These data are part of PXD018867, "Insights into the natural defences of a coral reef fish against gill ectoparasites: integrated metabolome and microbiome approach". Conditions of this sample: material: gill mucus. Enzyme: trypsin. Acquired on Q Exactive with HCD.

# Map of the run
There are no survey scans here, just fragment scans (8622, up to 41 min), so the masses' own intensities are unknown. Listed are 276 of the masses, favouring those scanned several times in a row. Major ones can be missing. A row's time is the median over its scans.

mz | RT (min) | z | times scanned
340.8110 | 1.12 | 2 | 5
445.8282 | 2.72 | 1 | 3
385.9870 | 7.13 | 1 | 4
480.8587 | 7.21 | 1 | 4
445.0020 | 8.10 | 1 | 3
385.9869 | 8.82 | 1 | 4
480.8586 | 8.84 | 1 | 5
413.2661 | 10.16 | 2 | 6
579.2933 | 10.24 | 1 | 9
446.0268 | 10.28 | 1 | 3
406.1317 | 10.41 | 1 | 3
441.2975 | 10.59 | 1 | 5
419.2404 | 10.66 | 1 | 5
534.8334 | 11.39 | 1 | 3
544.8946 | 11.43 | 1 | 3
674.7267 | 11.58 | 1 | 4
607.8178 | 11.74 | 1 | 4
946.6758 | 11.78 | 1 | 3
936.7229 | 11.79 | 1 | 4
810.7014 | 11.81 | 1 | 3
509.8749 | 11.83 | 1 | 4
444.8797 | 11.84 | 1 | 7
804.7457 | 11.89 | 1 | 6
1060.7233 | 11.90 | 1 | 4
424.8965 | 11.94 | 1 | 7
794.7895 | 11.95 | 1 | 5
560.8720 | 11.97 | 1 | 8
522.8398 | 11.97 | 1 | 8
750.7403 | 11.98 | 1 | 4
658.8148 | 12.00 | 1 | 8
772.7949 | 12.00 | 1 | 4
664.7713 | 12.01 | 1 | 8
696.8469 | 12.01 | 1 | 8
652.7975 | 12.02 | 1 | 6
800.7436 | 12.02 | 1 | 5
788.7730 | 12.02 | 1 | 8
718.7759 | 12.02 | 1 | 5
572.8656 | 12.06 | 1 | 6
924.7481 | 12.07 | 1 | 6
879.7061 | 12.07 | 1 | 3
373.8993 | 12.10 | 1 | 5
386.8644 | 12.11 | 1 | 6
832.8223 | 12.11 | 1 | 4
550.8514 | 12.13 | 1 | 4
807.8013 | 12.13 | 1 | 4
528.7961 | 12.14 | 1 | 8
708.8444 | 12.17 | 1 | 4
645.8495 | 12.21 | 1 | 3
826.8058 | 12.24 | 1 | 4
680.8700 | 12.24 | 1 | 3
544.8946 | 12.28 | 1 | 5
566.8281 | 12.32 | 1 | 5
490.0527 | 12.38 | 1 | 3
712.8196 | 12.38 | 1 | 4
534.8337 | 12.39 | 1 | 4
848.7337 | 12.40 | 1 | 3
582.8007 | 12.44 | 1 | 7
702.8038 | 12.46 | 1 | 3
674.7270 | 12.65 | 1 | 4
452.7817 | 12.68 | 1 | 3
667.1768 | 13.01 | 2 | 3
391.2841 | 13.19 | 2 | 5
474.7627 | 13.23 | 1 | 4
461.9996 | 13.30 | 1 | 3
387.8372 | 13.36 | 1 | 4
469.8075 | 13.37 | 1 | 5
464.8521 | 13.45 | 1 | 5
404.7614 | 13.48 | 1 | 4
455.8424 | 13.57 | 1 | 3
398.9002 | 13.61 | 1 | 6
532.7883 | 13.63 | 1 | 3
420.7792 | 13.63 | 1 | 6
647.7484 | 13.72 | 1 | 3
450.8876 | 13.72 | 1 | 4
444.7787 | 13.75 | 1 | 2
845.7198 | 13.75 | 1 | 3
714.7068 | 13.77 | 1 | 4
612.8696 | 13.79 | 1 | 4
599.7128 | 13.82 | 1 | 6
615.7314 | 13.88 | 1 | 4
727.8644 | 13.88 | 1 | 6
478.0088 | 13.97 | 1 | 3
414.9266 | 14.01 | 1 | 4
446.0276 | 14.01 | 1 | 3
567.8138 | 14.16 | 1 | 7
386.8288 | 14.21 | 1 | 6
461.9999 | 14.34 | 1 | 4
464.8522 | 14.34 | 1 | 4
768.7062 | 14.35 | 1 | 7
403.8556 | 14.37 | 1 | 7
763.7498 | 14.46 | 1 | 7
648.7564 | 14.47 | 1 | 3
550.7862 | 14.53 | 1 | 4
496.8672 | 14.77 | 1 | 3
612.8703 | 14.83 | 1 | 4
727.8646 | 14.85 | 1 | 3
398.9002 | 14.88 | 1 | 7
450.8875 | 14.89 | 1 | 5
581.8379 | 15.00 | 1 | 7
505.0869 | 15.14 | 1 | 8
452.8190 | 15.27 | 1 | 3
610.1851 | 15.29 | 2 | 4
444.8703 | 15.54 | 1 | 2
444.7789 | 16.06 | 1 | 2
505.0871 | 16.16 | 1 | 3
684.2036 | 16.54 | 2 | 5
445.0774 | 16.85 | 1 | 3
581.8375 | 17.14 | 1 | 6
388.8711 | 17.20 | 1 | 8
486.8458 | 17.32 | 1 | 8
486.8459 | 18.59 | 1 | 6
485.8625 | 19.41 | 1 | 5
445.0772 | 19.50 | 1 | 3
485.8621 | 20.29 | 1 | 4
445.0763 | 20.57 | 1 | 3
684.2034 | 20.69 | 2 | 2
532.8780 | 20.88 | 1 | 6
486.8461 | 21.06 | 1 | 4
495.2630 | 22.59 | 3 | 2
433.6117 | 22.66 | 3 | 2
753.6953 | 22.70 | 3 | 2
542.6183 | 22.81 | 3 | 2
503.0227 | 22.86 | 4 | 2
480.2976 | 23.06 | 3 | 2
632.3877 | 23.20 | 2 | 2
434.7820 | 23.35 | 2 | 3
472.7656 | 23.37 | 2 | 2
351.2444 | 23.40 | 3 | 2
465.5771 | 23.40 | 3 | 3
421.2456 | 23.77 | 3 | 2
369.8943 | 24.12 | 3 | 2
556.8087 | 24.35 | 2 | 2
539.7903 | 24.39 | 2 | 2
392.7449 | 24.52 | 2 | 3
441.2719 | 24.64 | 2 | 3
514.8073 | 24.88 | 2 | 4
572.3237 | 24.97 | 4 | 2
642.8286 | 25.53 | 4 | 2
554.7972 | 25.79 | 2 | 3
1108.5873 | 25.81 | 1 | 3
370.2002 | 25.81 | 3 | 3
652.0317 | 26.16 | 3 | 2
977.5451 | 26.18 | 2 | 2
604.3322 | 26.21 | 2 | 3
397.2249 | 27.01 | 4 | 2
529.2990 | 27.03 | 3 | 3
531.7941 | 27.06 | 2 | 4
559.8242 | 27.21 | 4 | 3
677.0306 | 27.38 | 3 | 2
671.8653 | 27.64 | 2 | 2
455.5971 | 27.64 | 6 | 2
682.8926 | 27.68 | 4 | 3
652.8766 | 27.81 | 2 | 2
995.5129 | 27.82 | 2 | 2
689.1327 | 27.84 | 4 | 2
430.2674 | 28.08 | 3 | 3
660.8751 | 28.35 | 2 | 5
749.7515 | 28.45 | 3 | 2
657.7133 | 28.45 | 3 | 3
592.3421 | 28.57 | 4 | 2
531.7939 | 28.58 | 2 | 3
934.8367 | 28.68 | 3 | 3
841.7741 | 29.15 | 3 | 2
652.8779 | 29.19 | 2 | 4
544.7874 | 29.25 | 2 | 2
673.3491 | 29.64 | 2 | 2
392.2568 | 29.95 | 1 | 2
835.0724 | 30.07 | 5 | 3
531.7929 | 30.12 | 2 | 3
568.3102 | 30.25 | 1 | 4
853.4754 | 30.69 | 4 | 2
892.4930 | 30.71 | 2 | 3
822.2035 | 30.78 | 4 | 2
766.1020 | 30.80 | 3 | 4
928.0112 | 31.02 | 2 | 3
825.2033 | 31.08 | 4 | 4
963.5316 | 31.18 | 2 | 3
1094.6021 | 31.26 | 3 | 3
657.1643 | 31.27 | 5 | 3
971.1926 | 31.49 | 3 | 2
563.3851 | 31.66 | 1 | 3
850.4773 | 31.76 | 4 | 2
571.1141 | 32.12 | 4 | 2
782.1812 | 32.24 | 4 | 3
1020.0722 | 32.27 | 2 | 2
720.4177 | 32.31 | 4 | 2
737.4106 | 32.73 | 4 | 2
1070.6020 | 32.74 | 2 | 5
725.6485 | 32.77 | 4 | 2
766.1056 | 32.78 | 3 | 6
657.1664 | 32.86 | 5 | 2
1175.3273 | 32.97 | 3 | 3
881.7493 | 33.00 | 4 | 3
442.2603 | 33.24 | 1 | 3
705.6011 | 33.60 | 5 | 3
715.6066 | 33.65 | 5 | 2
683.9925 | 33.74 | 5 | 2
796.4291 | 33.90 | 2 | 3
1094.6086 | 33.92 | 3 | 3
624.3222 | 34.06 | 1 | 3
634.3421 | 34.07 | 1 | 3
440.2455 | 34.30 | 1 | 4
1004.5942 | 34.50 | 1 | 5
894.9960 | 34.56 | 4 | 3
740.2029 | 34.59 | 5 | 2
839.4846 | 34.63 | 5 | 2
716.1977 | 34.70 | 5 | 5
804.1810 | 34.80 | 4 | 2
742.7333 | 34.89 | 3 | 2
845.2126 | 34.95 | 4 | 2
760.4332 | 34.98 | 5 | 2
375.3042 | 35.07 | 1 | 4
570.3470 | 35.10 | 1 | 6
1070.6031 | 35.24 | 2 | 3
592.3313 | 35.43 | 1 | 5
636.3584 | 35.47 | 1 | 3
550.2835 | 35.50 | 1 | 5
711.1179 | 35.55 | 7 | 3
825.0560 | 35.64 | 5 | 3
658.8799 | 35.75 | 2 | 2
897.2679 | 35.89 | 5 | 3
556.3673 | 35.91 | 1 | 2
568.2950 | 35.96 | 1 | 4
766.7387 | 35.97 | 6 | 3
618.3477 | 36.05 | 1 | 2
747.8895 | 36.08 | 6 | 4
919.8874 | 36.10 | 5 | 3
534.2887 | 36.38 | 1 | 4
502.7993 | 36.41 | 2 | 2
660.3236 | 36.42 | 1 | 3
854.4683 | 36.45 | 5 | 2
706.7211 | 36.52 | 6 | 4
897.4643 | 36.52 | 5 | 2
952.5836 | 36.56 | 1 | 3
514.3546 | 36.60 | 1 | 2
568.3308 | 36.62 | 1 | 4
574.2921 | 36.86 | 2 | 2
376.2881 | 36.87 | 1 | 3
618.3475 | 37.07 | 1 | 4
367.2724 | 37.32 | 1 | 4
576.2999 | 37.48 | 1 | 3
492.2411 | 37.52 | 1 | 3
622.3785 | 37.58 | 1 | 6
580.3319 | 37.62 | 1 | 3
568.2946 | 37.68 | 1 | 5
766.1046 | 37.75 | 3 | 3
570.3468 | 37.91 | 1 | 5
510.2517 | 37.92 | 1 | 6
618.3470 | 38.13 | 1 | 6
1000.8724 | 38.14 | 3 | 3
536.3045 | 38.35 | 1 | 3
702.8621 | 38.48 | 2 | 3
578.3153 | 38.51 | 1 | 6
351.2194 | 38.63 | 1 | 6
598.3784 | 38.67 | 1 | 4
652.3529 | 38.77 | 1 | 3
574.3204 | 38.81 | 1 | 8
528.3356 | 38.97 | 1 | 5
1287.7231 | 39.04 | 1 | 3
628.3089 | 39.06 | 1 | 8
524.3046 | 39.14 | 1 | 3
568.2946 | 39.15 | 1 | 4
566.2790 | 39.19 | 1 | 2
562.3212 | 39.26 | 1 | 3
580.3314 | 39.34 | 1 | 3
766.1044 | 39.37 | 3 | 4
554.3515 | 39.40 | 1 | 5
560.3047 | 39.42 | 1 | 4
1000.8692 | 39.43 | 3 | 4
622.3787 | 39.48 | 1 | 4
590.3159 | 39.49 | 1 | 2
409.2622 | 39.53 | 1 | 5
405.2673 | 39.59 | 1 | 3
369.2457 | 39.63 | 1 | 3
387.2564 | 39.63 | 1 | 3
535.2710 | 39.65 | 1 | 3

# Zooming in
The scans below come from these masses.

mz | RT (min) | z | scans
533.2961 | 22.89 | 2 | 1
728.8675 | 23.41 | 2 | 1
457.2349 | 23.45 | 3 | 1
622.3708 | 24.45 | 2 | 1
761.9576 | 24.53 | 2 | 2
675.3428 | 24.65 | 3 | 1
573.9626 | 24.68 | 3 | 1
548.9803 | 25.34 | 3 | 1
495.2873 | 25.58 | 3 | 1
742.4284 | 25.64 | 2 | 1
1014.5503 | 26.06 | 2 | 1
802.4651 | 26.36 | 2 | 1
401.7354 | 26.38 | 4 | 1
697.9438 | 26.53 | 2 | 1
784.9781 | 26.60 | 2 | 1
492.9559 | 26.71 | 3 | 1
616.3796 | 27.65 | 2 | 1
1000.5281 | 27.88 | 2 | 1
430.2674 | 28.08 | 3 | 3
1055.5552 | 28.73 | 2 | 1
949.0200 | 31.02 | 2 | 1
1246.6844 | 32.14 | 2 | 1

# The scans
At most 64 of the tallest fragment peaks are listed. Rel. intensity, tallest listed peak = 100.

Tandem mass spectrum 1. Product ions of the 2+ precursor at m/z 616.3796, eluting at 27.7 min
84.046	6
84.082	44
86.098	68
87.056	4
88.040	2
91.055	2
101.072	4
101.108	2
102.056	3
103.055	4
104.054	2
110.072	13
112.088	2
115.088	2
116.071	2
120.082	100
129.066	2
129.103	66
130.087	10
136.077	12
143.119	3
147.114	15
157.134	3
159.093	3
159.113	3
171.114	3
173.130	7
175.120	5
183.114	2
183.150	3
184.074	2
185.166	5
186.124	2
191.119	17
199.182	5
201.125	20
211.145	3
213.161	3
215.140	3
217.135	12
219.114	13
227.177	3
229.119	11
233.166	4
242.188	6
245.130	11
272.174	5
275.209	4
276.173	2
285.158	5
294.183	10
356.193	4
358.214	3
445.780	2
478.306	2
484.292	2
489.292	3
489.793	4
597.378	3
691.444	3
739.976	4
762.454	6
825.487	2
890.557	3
Call: DLLKANVAIFK
How sure: very strong
Annotation:
ion	m/z
immonium K-NH3	84.082
immonium L/I	86.098
immonium N	87.056
a1	88.040
immonium K	101.108
immonium F	120.082
y1-H2O	129.103
y1-NH3	130.087
int(VA-CO)	143.119
y1	147.114
int(VA)	171.114
int(LL-CO)	199.182
a2	201.125
int(LL)	227.177
b2	229.119
int(LK)	242.188
y2-H2O	276.173
int(ANV)	285.158
y2	294.183
int(ANVA)	356.193
y8(2+)	445.780
y4	478.306
y7	762.454
b8	825.487
y8	890.557

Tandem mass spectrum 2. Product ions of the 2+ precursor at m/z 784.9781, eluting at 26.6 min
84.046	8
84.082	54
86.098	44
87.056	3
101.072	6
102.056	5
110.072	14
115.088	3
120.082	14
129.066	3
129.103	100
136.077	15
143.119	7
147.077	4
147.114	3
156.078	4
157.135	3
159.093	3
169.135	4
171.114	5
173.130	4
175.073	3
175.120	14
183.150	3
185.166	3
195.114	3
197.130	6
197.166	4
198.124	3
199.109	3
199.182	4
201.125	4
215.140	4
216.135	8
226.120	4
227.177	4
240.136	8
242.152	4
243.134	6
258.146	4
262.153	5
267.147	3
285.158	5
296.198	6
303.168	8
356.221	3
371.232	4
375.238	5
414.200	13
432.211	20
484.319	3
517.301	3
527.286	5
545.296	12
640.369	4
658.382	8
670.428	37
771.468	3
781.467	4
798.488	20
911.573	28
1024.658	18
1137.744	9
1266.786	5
Call: SSKELLLQPVVISR
How sure: very strong
Annotation:
ion	m/z
immonium E-H2O	84.046
immonium K-NH3	84.082
immonium L/I	86.098
immonium Q	101.072
immonium E	102.056
a2	147.077
int(PV-CO)	169.135
int(IS-CO)	173.130
b2	175.073
y1	175.120
int(PV)	197.130
int(QP-CO)	198.124
int(LL-CO)	199.182
int(IS)	201.125
int(EL-CO)	215.140
int(SK)	216.135
int(QP)	226.120
int(LL)	227.177
int(KE-H2O)	240.136
int(LQ)	242.152
int(EL)	243.134
int(KE)	258.146
y2	262.153
b3-H2O	285.158
int(PVV)	296.198
b3	303.168
int(ELL)	356.221
int(KEL)	371.232
y3	375.238
b4-H2O	414.200
b4	432.211
int(KELL)	484.319
a5	517.301
b5-H2O	527.286
b5	545.296
b6-H2O	640.369
b6	658.382
y6	670.428
b7	771.468
y7-NH3	781.467
y7	798.488
y8	911.573
y9	1024.658
y10	1137.744
y11	1266.786

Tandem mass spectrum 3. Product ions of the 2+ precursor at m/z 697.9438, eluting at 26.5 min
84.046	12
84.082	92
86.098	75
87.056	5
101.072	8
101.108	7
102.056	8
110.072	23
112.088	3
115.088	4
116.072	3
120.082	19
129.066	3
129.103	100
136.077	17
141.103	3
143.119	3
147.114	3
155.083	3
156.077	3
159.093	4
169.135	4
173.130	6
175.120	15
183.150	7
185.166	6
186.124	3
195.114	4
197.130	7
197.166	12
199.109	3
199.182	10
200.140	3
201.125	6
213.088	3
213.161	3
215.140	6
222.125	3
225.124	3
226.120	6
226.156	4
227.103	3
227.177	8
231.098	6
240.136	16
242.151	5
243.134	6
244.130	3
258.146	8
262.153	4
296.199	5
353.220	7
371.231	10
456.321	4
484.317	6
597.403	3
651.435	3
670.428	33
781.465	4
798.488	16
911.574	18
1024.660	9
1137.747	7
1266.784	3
Compared with scan 2, this peptide measures about 174.07 Da lighter. Shared peaks include scan 2's y1, y2, y6, y7, y8, y9, y10 and y11. Moved by the same mass: scan 2's b4 to 258.146 (b2 here), b5 to 371.231 (b3 here), b6 to 484.317 (b4 here), b7 to 597.403 (b5 here).
Call: KELLLQPVVISR
How sure: very strong
Annotation:
ion	m/z
immonium E-H2O	84.046
immonium K-NH3	84.082
immonium L/I	86.098
immonium Q	101.072
a1	101.108
immonium E	102.056
immonium R-NH3	112.088
y1	175.120
b2-H2O	240.136
b2	258.146
y2	262.153
int(PVV)	296.199
b3-H2O	353.220
b3	371.231
a4	456.321
b4	484.317
b5	597.403
y6	670.428
y7-NH3	781.465
y7	798.488
y8	911.574
y9	1024.660
y10	1137.747
y11	1266.784

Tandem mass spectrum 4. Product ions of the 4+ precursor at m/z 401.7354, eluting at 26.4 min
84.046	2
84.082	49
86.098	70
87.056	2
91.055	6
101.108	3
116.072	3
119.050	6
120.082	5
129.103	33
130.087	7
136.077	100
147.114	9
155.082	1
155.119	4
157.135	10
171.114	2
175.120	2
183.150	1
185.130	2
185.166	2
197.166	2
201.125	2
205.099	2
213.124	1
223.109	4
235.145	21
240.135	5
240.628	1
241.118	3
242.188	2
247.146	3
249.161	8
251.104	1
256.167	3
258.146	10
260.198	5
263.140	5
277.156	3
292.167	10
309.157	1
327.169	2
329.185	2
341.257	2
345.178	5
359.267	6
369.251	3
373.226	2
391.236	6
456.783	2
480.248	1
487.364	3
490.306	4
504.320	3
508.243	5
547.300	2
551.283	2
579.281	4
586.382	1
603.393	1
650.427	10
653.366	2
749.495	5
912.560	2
Call: KESYAIYVYKVLK
How sure: very strong
Annotation:
ion	m/z
immonium E-H2O	84.046
immonium K-NH3	84.082
immonium L/I	86.098
a1	101.108
y1-H2O	129.103
y1-NH3	130.087
immonium Y	136.077
y1	147.114
int(AI-CO)	157.135
int(AI)	185.130
int(SY-CO)	223.109
int(YV-CO)	235.145
b2-H2O	240.135
b2-NH3	241.118
y2-H2O	242.188
int(IY-CO)	249.161
int(SY)	251.104
b2	258.146
y2	260.198
int(YV)	263.140
int(IY)	277.156
int(YK)	292.167
b3-H2O	327.169
y3-H2O	341.257
b3	345.178
y3	359.267
int(VYK)	391.236
y7(2+)	456.783
a4	480.248
y4	487.364
int(VYKV)	490.306
int(YKVL)	504.320
b4	508.243
a5	551.283
b5	579.281
y5	650.427
y6	749.495
y7	912.560

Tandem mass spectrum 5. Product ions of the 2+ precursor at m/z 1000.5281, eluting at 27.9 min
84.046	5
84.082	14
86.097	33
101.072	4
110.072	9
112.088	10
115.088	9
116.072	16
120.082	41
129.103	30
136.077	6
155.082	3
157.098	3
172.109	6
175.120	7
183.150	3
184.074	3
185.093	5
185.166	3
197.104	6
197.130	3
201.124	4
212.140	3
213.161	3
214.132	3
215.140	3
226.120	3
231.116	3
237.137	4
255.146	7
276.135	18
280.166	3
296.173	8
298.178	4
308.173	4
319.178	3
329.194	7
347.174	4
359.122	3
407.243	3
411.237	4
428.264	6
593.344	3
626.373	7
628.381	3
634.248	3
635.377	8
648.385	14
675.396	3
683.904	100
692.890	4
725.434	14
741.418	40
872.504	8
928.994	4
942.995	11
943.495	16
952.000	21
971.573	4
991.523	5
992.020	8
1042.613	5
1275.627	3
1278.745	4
Call: AGFAGDDAPRAVFPSIVGRP
How sure: very strong
Annotation:
ion	m/z
immonium L/I	86.097
a2	101.072
immonium R-NH3	112.088
y1	116.072
immonium F	120.082
int(VG-CO)	129.103
int(VG)	157.098
int(PS)	185.093
int(IV-CO)	185.166
int(SI)	201.124
int(IV)	213.161
int(GR)	214.132
y2-NH3	255.146
b3	276.135
int(PSI-H2O)	280.166
int(PSI)	298.178
a4	319.178
y3	329.194
b4	347.174
int(AGDD)	359.122
y4-NH3	411.237
y4	428.264
y6	628.381
b7	634.248
y12(2+)	648.385
y13-NH3(2+)	675.396
y13(2+)	683.904
y7	725.434
y14(2+)	741.418
y8	872.504
b19(2+)	942.995
b19(2+) iso1	943.495
y9	971.573
prec-H2O(2+)	991.523
prec-NH3(2+)	992.020
y10	1042.613
b13	1275.627
y12-NH3	1278.745

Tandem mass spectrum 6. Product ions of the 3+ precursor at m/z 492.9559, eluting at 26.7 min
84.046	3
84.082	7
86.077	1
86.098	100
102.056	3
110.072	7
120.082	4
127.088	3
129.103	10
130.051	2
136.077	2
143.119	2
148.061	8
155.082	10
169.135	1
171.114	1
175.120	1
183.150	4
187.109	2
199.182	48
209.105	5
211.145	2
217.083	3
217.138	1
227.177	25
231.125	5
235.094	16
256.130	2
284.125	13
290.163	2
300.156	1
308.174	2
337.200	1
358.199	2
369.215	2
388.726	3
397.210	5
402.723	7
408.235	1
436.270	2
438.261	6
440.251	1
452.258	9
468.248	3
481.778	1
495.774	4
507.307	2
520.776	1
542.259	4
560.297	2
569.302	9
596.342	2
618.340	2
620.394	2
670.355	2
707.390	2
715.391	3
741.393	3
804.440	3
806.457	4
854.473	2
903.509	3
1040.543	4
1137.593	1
Call: LLLPGELAKHAVSE
How sure: very strong
Annotation:
ion	m/z
immonium E-H2O	84.046
immonium K-NH3	84.082
immonium L/I	86.098
immonium E	102.056
immonium H	110.072
int(PG-CO)	127.088
y1-H2O	130.051
int(AV-CO)	143.119
y1	148.061
int(PG)	155.082
int(AV)	171.114
int(LP-CO)	183.150
int(VS)	187.109
a2	199.182
int(HA)	209.105
int(LP)	211.145
y2-H2O	217.083
b2	227.177
y2	235.094
int(PGE)	284.125
int(GEL)	300.156
int(HAV)	308.174
int(AKH)	337.200
int(LPGE)	397.210
int(AKHA)	408.235
int(KHAV)	436.270
int(PGELA)	468.248
y10(2+)	520.776
y5	542.259
y11-H2O(2+)	560.297
y11(2+)	569.302
int(PGELAK)	596.342
y6	670.355
y7	741.393
y8	854.473
y10	1040.543
y11	1137.593

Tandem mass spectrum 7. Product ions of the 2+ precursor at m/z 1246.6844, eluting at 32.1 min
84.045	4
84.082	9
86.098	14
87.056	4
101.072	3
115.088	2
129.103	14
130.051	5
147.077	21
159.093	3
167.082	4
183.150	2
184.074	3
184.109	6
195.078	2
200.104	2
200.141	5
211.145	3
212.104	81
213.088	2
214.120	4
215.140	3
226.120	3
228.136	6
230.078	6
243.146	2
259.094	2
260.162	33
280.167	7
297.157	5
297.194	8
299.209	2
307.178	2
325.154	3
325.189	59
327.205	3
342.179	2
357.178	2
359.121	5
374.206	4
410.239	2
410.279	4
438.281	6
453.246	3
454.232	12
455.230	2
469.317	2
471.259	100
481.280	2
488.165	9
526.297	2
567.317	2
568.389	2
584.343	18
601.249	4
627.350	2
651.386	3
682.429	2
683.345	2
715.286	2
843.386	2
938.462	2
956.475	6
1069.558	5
Call: NDEELNKLLGGVTIAQGGVLPNIQ
How sure: very strong
Annotation:
ion	m/z
immonium E-H2O	84.045
immonium K-NH3	84.082
immonium L/I	86.098
a1	87.056
immonium Q	101.072
y1-NH3	130.051
y1	147.077
int(LP-CO)	183.150
int(PN-CO)	184.109
int(AQ)	200.104
int(LN-CO)	200.141
int(LP)	211.145
int(PN)	212.104
int(GGV)	214.120
int(TI)	215.140
int(LN)	228.136
b2	230.078
int(NK)	243.146
int(EE)	259.094
y2	260.162
int(LPN)	325.189
int(LGGV)	327.205
int(QGGV)	342.179
y3-NH3	357.178
b3	359.121
y3	374.206
y4-H2O	453.246
y4-NH3	454.232
int(LNKL)	469.317
y4	471.259
b4	488.165
y5-NH3	567.317
y5	584.343
b5	601.249
b6	715.286
b7	843.386
b8-H2O	938.462
b8	956.475
b9	1069.558

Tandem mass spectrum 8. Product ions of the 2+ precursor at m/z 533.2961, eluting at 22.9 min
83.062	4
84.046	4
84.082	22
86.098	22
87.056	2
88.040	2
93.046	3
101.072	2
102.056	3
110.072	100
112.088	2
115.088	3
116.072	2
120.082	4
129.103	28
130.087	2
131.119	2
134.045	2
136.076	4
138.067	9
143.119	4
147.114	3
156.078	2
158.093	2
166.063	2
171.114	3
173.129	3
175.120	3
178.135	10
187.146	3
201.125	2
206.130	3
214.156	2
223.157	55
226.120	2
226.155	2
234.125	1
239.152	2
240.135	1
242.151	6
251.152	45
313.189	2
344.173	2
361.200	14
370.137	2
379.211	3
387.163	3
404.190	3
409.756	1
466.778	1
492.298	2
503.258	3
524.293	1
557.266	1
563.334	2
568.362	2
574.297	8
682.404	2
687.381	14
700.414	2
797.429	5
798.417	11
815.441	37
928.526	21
Call: HLQLAVRND
How sure: moderate
Next best: HIQLAVRND (very weak)
Annotation (top candidate):
ion	m/z
immonium Q-NH3	84.046
immonium L/I	86.098
immonium N	87.056
immonium D	88.040
immonium Q	101.072
immonium H	110.072
immonium R-NH3	112.088
y1	134.045
int(AV-CO)	143.119
int(AV)	171.114
int(LQ-CO)	214.156
a2	223.157
int(LQ)	242.151
b2	251.152
int(QLA)	313.189
b3-H2O	361.200
b3	379.211
y3-NH3	387.163
y3	404.190
b7(2+)	409.756
b8(2+)	466.778
b4	492.298
y4	503.258
prec-H2O(2+)	524.293
y5-NH3	557.266
b5	563.334
y5	574.297
y6	687.381
y7-H2O	797.429
y7-NH3	798.417
y7	815.441
y8	928.526

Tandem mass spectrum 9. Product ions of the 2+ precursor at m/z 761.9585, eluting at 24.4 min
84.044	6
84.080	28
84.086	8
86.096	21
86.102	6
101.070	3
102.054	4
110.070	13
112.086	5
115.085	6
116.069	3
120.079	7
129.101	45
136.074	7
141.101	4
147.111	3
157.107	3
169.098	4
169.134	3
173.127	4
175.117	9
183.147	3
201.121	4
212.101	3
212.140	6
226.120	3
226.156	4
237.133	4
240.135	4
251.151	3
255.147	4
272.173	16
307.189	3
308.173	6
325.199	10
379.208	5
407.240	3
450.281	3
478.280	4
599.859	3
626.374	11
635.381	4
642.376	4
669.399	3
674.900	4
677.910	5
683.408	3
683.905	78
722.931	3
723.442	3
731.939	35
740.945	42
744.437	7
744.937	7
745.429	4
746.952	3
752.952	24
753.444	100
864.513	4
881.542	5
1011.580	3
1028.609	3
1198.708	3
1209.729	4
Call: APRAVFPSIVGRPR
How sure: moderate
Annotation:
ion	m/z
immonium L/I	86.096
immonium F	120.079
a2	141.101
b2	169.098
y1	175.117
y2-NH3	255.147
y2	272.173
b3-H2O	307.189
b3-NH3	308.173
b3	325.199
b4-NH3	379.208
b5-NH3	478.280
y11(2+)	599.859
b12(2+)	626.374
b6	642.376
y12-NH3(2+)	669.399
b13(2+)	674.900
y12(2+)	677.910
prec-H2O(2+)	752.952
prec-NH3(2+)	753.444
y8-NH3	864.513
y8	881.542
y9-NH3	1011.580
y9	1028.609
y11	1198.708

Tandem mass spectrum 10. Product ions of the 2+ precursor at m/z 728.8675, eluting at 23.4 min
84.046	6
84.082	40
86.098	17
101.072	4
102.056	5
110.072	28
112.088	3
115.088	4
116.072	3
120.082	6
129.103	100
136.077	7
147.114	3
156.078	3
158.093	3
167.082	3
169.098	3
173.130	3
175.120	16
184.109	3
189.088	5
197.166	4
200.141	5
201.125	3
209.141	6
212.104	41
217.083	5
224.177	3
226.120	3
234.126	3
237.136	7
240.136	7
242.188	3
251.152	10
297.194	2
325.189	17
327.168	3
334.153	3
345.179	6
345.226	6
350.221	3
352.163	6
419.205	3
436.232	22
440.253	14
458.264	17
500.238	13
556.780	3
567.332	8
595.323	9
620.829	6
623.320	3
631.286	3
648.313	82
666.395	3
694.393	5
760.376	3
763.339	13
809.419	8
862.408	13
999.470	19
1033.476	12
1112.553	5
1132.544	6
Call: SEKLHVDPDNFR
How sure: very strong
Annotation:
ion	m/z
immonium E-H2O	84.046
immonium K-NH3	84.082
immonium L/I	86.098
immonium E	102.056
immonium H	110.072
immonium R-NH3	112.088
immonium F	120.082
y1-NH3	158.093
y1	175.120
a2	189.088
int(HV-CO)	209.141
b2	217.083
int(HV)	237.136
int(KL)	242.188
int(LH)	251.152
b3-H2O	327.168
b3	345.179
int(LHV)	350.221
int(HVD)	352.163
y3-NH3	419.205
y3	436.232
b4-H2O	440.253
b4	458.264
y8(2+)	500.238
y9(2+)	556.780
b5	595.323
y10(2+)	620.829
y5-NH3	631.286
y5	648.313
a6	666.395
b6	694.393
y6	763.339
b7	809.419
y7	862.408
y8	999.470
y9	1112.553

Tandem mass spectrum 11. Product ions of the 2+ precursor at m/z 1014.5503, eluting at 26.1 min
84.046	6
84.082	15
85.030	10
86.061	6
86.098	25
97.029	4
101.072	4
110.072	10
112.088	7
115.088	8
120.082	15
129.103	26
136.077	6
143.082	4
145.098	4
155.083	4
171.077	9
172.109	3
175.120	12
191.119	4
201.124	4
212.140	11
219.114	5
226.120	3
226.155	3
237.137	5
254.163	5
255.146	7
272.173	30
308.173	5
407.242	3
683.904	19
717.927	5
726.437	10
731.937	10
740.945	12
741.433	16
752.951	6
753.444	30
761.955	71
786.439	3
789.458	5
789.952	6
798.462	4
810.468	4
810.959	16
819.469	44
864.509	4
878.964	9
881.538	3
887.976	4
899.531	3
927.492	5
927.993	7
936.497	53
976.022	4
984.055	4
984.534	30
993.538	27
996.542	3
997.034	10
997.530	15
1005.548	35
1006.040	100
Call: FAGDDAPRAVFPSIVGRPR
How sure: strong
Annotation:
ion	m/z
immonium L/I	86.098
immonium R-NH3	112.088
immonium F	120.082
y1	175.120
a2	191.119
int(SI)	201.124
b2	219.114
y2-H2O	254.163
y2-NH3	255.146
y2	272.173
y13-NH3(2+)	717.927
y13(2+)	726.437
y14-H2O(2+)	752.951
y14-NH3(2+)	753.444
y14(2+)	761.955
y15-H2O(2+)	810.468
y15-NH3(2+)	810.959
y15(2+)	819.469
y8-NH3	864.509
b17(2+)	878.964
y8	881.538
b18(2+)	927.492
b18(2+) iso1	927.993
prec-H2O(2+)	1005.548
prec-NH3(2+)	1006.040

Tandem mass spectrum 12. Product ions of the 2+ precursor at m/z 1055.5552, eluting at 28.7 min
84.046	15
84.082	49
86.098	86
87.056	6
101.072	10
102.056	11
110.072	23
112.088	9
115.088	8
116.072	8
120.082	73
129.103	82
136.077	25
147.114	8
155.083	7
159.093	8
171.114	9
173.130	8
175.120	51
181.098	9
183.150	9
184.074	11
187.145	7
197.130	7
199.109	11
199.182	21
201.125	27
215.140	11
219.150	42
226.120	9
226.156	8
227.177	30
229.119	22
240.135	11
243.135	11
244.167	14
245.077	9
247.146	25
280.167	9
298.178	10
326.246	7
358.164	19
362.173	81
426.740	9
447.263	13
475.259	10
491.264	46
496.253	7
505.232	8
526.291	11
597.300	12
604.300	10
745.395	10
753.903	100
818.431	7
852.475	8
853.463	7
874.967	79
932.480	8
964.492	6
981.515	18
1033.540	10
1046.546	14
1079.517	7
Call: FVDLEPTVIDEVRTGTYR
How sure: very strong
Annotation:
ion	m/z
immonium E-H2O	84.046
immonium L/I	86.098
immonium E	102.056
immonium R-NH3	112.088
immonium F	120.082
immonium Y	136.077
int(PT-CO)	171.114
int(TV-CO)	173.130
y1	175.120
int(PT-H2O)	181.098
int(PT)	199.109
int(TV)	201.125
int(LE-CO)	215.140
a2	219.150
int(DL)	229.119
int(LE)	243.135
int(DE)	245.077
b2	247.146
int(PTV-H2O)	280.167
int(PTV)	298.178
int(DLE)	358.164
b3	362.173
a4	447.263
b4	475.259
y4	496.253
int(PTVID)	526.291
y5	597.300
b5	604.300
y13-NH3(2+)	745.395
y13(2+)	753.903
y14(2+)	818.431
y7	852.475
y15(2+)	874.967
y16(2+)	932.480
y8-NH3	964.492
y8	981.515
prec-H2O(2+)	1046.546
y9-NH3	1079.517

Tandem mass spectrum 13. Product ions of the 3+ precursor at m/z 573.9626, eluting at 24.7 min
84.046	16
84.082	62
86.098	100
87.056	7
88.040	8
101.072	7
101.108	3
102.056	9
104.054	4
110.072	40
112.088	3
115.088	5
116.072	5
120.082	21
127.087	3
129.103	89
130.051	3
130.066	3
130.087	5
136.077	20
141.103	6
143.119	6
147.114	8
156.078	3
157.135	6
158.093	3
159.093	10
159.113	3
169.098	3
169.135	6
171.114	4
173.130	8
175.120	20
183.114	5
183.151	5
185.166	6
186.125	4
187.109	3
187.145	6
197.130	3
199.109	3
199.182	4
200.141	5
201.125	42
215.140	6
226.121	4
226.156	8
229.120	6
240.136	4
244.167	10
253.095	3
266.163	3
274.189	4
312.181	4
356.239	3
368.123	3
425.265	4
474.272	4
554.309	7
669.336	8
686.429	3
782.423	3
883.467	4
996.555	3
Call: DLDDHKLTLDELHR
How sure: very strong
Annotation:
ion	m/z
immonium E-H2O	84.046
immonium K-NH3	84.082
immonium L/I	86.098
a1	88.040
immonium K	101.108
immonium E	102.056
immonium H	110.072
immonium R-NH3	112.088
y1-NH3	158.093
y1	175.120
a2	201.125
b2	229.120
y2	312.181
int(DDH)	368.123
y3	425.265
y4	554.309
y5	669.336
y6	782.423
y7	883.467
y8	996.555

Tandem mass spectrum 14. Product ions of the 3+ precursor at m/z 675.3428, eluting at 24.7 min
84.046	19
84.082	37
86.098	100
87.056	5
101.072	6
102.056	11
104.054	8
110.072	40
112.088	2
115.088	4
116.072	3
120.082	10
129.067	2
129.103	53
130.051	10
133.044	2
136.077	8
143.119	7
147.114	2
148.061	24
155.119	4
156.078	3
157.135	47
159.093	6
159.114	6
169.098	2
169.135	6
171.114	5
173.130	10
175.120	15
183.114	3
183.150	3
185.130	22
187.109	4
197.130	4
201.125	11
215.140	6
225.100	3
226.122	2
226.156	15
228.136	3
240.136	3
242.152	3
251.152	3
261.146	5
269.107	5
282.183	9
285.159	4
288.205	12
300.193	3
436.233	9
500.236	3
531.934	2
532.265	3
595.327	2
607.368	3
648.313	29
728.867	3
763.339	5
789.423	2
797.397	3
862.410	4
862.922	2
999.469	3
Against scan 10, this peptide measures about 567.29 Da heavier. Shared peaks include scan 10's y1, y3, y5, y6, y7, y8 and y8(2+).
Call: LSVMHSEKLHVDPDNFR
How sure: very strong
Annotation:
ion	m/z
immonium E-H2O	84.046
immonium K-NH3	84.082
immonium L/I	86.098
immonium N	87.056
immonium E	102.056
immonium M	104.054
immonium H	110.072
immonium R-NH3	112.088
immonium F	120.082
int(SV-CO)	159.114
int(SV-H2O)	169.098
a2	173.130
y1	175.120
b2-H2O	183.114
int(SV)	187.109
b2	201.125
int(HS)	225.100
int(LH)	251.152
int(MH)	269.107
b3-H2O	282.183
b3	300.193
y3	436.233
y8(2+)	500.236
y5	648.313
y12(2+)	728.867
y6	763.339
y13(2+)	797.397
y7	862.410
y14(2+)	862.922
y8	999.469

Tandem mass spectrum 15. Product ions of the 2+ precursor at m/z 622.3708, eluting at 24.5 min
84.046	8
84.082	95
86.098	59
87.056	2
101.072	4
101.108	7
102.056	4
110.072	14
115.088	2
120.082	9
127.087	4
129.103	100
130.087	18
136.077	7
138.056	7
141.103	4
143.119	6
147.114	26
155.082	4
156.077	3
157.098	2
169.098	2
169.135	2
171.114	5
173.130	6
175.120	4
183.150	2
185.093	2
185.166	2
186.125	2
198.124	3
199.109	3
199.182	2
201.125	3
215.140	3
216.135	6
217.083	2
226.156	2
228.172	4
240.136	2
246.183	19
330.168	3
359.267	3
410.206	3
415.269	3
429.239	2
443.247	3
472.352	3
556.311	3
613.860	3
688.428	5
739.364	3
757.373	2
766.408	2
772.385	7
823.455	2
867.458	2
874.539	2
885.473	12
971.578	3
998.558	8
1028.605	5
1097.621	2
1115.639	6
Call: KSGPSVSDLILK
How sure: very strong
Annotation:
ion	m/z
immonium K-NH3	84.082
immonium L/I	86.098
a1	101.108
y1-H2O	129.103
y1-NH3	130.087
y1	147.114
b2-H2O	198.124
b2-NH3	199.109
b2	216.135
int(SDLI)	429.239
b6	556.311
prec-NH3(2+)	613.860
y6	688.428
y9	971.578
y10	1028.605
b11	1097.621
y11	1115.639

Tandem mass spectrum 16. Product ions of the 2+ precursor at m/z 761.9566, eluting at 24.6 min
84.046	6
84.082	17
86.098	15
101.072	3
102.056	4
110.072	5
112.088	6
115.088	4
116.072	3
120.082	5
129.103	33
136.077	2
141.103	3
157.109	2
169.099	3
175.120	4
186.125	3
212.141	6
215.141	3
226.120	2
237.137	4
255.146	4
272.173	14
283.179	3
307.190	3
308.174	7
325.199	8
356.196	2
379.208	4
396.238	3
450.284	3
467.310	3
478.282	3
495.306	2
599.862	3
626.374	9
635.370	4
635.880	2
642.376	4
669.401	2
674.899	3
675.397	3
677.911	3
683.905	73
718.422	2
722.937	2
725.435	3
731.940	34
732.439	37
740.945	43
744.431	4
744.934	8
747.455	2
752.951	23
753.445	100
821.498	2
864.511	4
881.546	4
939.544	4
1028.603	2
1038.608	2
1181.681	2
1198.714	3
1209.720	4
Against scan 11, this peptide measures about 505.19 Da lighter. Recurring here: that scan's y1, y2 and y8. Shifted by that mass, divided by the ion's charge: that scan's b17(2+) to 626.374 (b12(2+) here), b18(2+) to 674.899 (b13(2+) here).
Call: APRAVFPSIVGRPR
How sure: very strong
Annotation:
ion	m/z
immonium L/I	86.098
immonium R-NH3	112.088
immonium F	120.082
a2	141.103
y1-H2O	157.109
b2	169.099
y1	175.120
y2-NH3	255.146
y2	272.173
b3-H2O	307.190
b3-NH3	308.174
b3	325.199
b4-NH3	379.208
b4	396.238
a5	467.310
b5-NH3	478.282
b5	495.306
y11(2+)	599.862
b12(2+)	626.374
b6	642.376
y12-NH3(2+)	669.401
b13(2+)	674.899
b13(2+) iso1	675.397
y12(2+)	677.911
prec-H2O(2+)	752.951
prec-NH3(2+)	753.445
y8-NH3	864.511
y8	881.546
b9	939.544
y9	1028.603
b10	1038.608
y11-NH3	1181.681
y11	1198.714

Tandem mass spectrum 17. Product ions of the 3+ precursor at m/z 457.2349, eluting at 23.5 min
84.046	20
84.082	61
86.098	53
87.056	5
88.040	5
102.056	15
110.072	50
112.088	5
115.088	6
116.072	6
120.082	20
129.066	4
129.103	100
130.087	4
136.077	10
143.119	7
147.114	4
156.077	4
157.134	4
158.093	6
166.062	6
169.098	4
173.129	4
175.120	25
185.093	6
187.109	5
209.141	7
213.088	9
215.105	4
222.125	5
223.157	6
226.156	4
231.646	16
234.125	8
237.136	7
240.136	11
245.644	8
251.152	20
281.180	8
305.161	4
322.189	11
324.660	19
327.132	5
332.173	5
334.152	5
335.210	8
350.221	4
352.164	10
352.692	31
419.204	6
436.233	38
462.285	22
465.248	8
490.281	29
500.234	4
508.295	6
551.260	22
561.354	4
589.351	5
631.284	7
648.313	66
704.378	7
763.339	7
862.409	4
Compared with scan 10, the neutral mass is about 87.04 Da lighter. The peaks in common include that scan's y1, y3, y5, y6, y7 and y8(2+). Moved by the same mass: that scan's b5 to 508.295 (b4 here).
Call: EKLHVDPDNFR
How sure: very strong
Annotation:
ion	m/z
immonium E-H2O	84.046
immonium K-NH3	84.082
immonium L/I	86.098
immonium N	87.056
immonium D	88.040
a1	102.056
immonium H	110.072
immonium R-NH3	112.088
immonium F	120.082
y1-NH3	158.093
y1	175.120
int(DP-CO)	185.093
int(VD-CO)	187.109
int(HV-CO)	209.141
int(DP)	213.088
int(VD)	215.105
int(LH-CO)	223.157
int(HV)	237.136
b2-H2O	240.136
b4-H2O(2+)	245.644
int(LH)	251.152
y2-NH3	305.161
y2	322.189
y5(2+)	324.660
int(PDN)	327.132
int(LHV)	350.221
int(HVD)	352.164
b6-H2O(2+)	352.692
y3-NH3	419.204
y3	436.233
int(LHVD)	465.248
b4-H2O	490.281
y8(2+)	500.234
b4	508.295
y4	551.260
b5-H2O	589.351
y5-NH3	631.284
y5	648.313
b6-H2O	704.378
y6	763.339
y7	862.409

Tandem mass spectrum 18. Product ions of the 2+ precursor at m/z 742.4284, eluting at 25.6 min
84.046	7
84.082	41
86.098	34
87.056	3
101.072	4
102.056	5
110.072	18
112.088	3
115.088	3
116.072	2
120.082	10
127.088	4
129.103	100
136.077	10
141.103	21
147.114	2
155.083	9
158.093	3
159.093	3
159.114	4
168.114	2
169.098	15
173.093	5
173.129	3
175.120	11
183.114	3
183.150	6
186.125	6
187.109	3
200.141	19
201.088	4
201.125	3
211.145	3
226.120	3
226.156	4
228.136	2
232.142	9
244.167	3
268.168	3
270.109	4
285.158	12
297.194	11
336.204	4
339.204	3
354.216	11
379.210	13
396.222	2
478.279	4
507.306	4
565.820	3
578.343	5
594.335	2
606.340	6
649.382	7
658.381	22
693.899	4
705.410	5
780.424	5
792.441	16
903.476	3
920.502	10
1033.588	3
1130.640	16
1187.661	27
Call: PAKGPLQSVQVFGR
How sure: very strong
Annotation:
ion	m/z
immonium Q-NH3	84.046
immonium K-NH3	84.082
immonium L/I	86.098
immonium Q	101.072
immonium R-NH3	112.088
immonium F	120.082
int(GP-CO)	127.088
a2	141.103
int(GP)	155.083
y1-NH3	158.093
int(SV-CO)	159.114
b2	169.098
y1	175.120
int(PL-CO)	183.150
int(KG)	186.125
int(SV)	187.109
int(AK)	200.141
int(PL)	211.145
int(VQ)	228.136
y2	232.142
int(GPL)	268.168
b3	297.194
b4-H2O	336.204
int(PLQ)	339.204
b4	354.216
y3	379.210
y4	478.279
y10(2+)	565.820
y11(2+)	594.335
y5	606.340
y12-H2O(2+)	649.382
y12(2+)	658.381
y13(2+)	693.899
y6	705.410
y7	792.441
y8-NH3	903.476
y8	920.502
y9	1033.588
y10	1130.640
y11	1187.661

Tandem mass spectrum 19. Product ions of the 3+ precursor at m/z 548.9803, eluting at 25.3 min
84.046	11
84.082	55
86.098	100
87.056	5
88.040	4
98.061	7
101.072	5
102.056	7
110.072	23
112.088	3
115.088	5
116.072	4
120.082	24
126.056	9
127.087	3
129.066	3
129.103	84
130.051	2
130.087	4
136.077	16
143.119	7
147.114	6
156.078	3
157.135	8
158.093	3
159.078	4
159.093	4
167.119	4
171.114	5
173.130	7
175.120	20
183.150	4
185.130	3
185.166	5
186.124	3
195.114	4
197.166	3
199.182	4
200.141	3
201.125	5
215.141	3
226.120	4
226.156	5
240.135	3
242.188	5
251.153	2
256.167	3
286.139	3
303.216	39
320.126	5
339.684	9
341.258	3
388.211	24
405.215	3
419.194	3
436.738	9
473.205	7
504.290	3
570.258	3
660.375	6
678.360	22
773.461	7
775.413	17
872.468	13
Call: LKVFDGIPPPYDKR
How sure: very strong
Annotation:
ion	m/z
immonium K-NH3	84.082
immonium L/I	86.098
immonium D	88.040
immonium R-NH3	112.088
immonium F	120.082
immonium Y	136.077
int(GI-CO)	143.119
y1-NH3	158.093
int(PP-CO)	167.119
int(GI)	171.114
y1	175.120
int(PP)	195.114
b2	242.188
int(DGI)	286.139
y2	303.216
int(FDG)	320.126
y5(2+)	339.684
b3	341.258
y6(2+)	388.211
int(VFDG)	419.194
y7(2+)	436.738
int(PPYD)	473.205
int(PPPYD)	570.258
b6	660.375
y5	678.360
b7	773.461
y6	775.413
y7	872.468

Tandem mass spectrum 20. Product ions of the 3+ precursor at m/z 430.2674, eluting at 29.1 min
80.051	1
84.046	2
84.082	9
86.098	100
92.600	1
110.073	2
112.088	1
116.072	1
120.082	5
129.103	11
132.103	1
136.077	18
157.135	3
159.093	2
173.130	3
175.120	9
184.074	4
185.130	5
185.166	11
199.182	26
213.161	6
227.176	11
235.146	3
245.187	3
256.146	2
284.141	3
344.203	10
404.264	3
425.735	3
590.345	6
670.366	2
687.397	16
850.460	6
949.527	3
Call: no reliable match

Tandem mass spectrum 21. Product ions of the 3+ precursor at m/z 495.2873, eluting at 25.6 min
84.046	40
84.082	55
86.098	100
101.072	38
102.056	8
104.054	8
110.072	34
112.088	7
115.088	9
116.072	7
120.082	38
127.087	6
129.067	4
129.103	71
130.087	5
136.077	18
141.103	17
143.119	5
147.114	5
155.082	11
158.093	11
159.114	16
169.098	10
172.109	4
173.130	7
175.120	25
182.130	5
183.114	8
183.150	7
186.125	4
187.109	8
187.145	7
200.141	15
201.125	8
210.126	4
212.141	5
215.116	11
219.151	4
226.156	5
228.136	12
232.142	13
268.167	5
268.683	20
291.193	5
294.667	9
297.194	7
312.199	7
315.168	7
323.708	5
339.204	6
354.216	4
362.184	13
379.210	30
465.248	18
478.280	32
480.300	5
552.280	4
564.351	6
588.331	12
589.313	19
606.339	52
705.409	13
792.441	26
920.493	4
The same neutral mass as scan 18, in a different charge state and at about the same time. The peaks in common include that scan's y1, y2, y3, y4, y5, y6, y7 and y8.
Call: PAKGPLQSVQVFGR
How sure: very strong
Annotation:
ion	m/z
immonium Q-NH3	84.046
immonium K-NH3	84.082
immonium L/I	86.098
immonium Q	101.072
immonium R-NH3	112.088
immonium F	120.082
int(GP-CO)	127.087
a2	141.103
int(GP)	155.082
y1-NH3	158.093
int(SV-CO)	159.114
b2	169.098
y1	175.120
int(KG)	186.125
int(SV)	187.109
int(AK)	200.141
y2-NH3	215.116
int(VQ)	228.136
y2	232.142
int(GPL)	268.167
b3	297.194
int(QSV)	315.168
int(PLQ)	339.204
b4	354.216
y3-NH3	362.184
y3	379.210
y4	478.280
b6	564.351
y5-NH3	589.313
y5	606.339
y6	705.409
y7	792.441
y8	920.493

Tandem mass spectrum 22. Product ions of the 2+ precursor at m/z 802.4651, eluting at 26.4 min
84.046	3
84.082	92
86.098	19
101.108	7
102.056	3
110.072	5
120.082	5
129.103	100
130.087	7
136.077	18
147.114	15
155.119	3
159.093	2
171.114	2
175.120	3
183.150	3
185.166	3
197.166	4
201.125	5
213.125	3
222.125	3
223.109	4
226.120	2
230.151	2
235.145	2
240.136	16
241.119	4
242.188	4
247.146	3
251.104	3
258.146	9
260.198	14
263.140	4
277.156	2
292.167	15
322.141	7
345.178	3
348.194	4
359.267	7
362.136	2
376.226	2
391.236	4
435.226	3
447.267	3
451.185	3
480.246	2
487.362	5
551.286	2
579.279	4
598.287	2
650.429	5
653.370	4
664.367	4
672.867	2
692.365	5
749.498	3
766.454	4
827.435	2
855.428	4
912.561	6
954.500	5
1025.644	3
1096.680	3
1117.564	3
The same neutral mass as scan 4, at another charge and at about the same time. The peaks in common include that scan's b5, y1, y2, y3, y4, y5, y6 and y7.
Call: KESYAIYVYKVLK
How sure: very strong
Annotation:
ion	m/z
immonium E-H2O	84.046
immonium K-NH3	84.082
immonium L/I	86.098
a1	101.108
immonium E	102.056
y1-H2O	129.103
y1-NH3	130.087
immonium Y	136.077
y1	147.114
a2	230.151
b2-H2O	240.136
b2-NH3	241.119
y2-H2O	242.188
b2	258.146
y2	260.198
int(SYA)	322.141
b3	345.178
int(YAI)	348.194
y3	359.267
int(IYV)	376.226
int(VYK)	391.236
int(SYAI)	435.226
int(ESYA)	451.185
y4	487.362
a5	551.286
b5	579.279
y5	650.429
a6	664.367
b11(2+)	672.867
b6	692.365
y6	749.498
a7	827.435
b7	855.428
y7	912.561
b8	954.500
y8	1025.644
y9	1096.680
b9	1117.564

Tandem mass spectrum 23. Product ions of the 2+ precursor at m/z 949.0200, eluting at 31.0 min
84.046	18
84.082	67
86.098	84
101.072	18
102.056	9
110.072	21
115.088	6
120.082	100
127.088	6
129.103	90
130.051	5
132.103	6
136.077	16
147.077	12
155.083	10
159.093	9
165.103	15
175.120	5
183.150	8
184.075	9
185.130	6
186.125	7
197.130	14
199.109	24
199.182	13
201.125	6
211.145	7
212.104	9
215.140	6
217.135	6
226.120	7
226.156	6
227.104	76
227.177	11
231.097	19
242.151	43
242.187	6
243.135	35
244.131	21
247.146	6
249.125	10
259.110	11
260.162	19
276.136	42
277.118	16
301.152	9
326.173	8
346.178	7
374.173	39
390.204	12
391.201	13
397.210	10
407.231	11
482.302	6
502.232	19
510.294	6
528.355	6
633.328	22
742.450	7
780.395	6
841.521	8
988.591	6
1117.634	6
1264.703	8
Call: KLTGKDVVFEFPEFQL
How sure: very strong
Annotation:
ion	m/z
immonium E-H2O	84.046
immonium K-NH3	84.082
immonium L/I	86.098
immonium Q	101.072
immonium E	102.056
immonium F	120.082
y1	132.103
y2-H2O	242.151
b2	242.187
y2-NH3	243.135
y2	260.162
int(GKD)	301.152
int(EFP)	374.173
y3-NH3	390.204
y3	407.231
int(PEFQ)	502.232
b5	528.355
y5	633.328
b7	742.450
y6	780.395
b8	841.521
b9	988.591
b10	1117.634
b11	1264.703

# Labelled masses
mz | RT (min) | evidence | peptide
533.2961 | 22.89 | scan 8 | HLQLAVRND (I or L uncertain)
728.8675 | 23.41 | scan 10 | SEKLHVDPDNFR
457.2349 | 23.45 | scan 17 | EKLHVDPDNFR
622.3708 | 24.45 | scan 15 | KSGPSVSDLILK
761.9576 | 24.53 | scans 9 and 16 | APRAVFPSIVGRPR
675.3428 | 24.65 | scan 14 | LSVMHSEKLHVDPDNFR
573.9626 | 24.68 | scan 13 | DLDDHKLTLDELHR
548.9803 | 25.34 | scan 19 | LKVFDGIPPPYDKR
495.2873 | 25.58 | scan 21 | PAKGPLQSVQVFGR
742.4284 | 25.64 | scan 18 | PAKGPLQSVQVFGR
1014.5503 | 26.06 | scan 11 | FAGDDAPRAVFPSIVGRPR
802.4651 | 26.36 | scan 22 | KESYAIYVYKVLK
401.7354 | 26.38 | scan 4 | KESYAIYVYKVLK
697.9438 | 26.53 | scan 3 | KELLLQPVVISR
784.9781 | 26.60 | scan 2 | SSKELLLQPVVISR
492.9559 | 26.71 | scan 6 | LLLPGELAKHAVSE
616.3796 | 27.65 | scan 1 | DLLKANVAIFK
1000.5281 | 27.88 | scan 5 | AGFAGDDAPRAVFPSIVGRP
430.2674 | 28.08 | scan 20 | no label
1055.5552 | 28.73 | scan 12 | FVDLEPTVIDEVRTGTYR
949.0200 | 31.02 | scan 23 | KLTGKDVVFEFPEFQL
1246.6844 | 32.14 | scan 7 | NDEELNKLLGGVTIAQGGVLPNIQ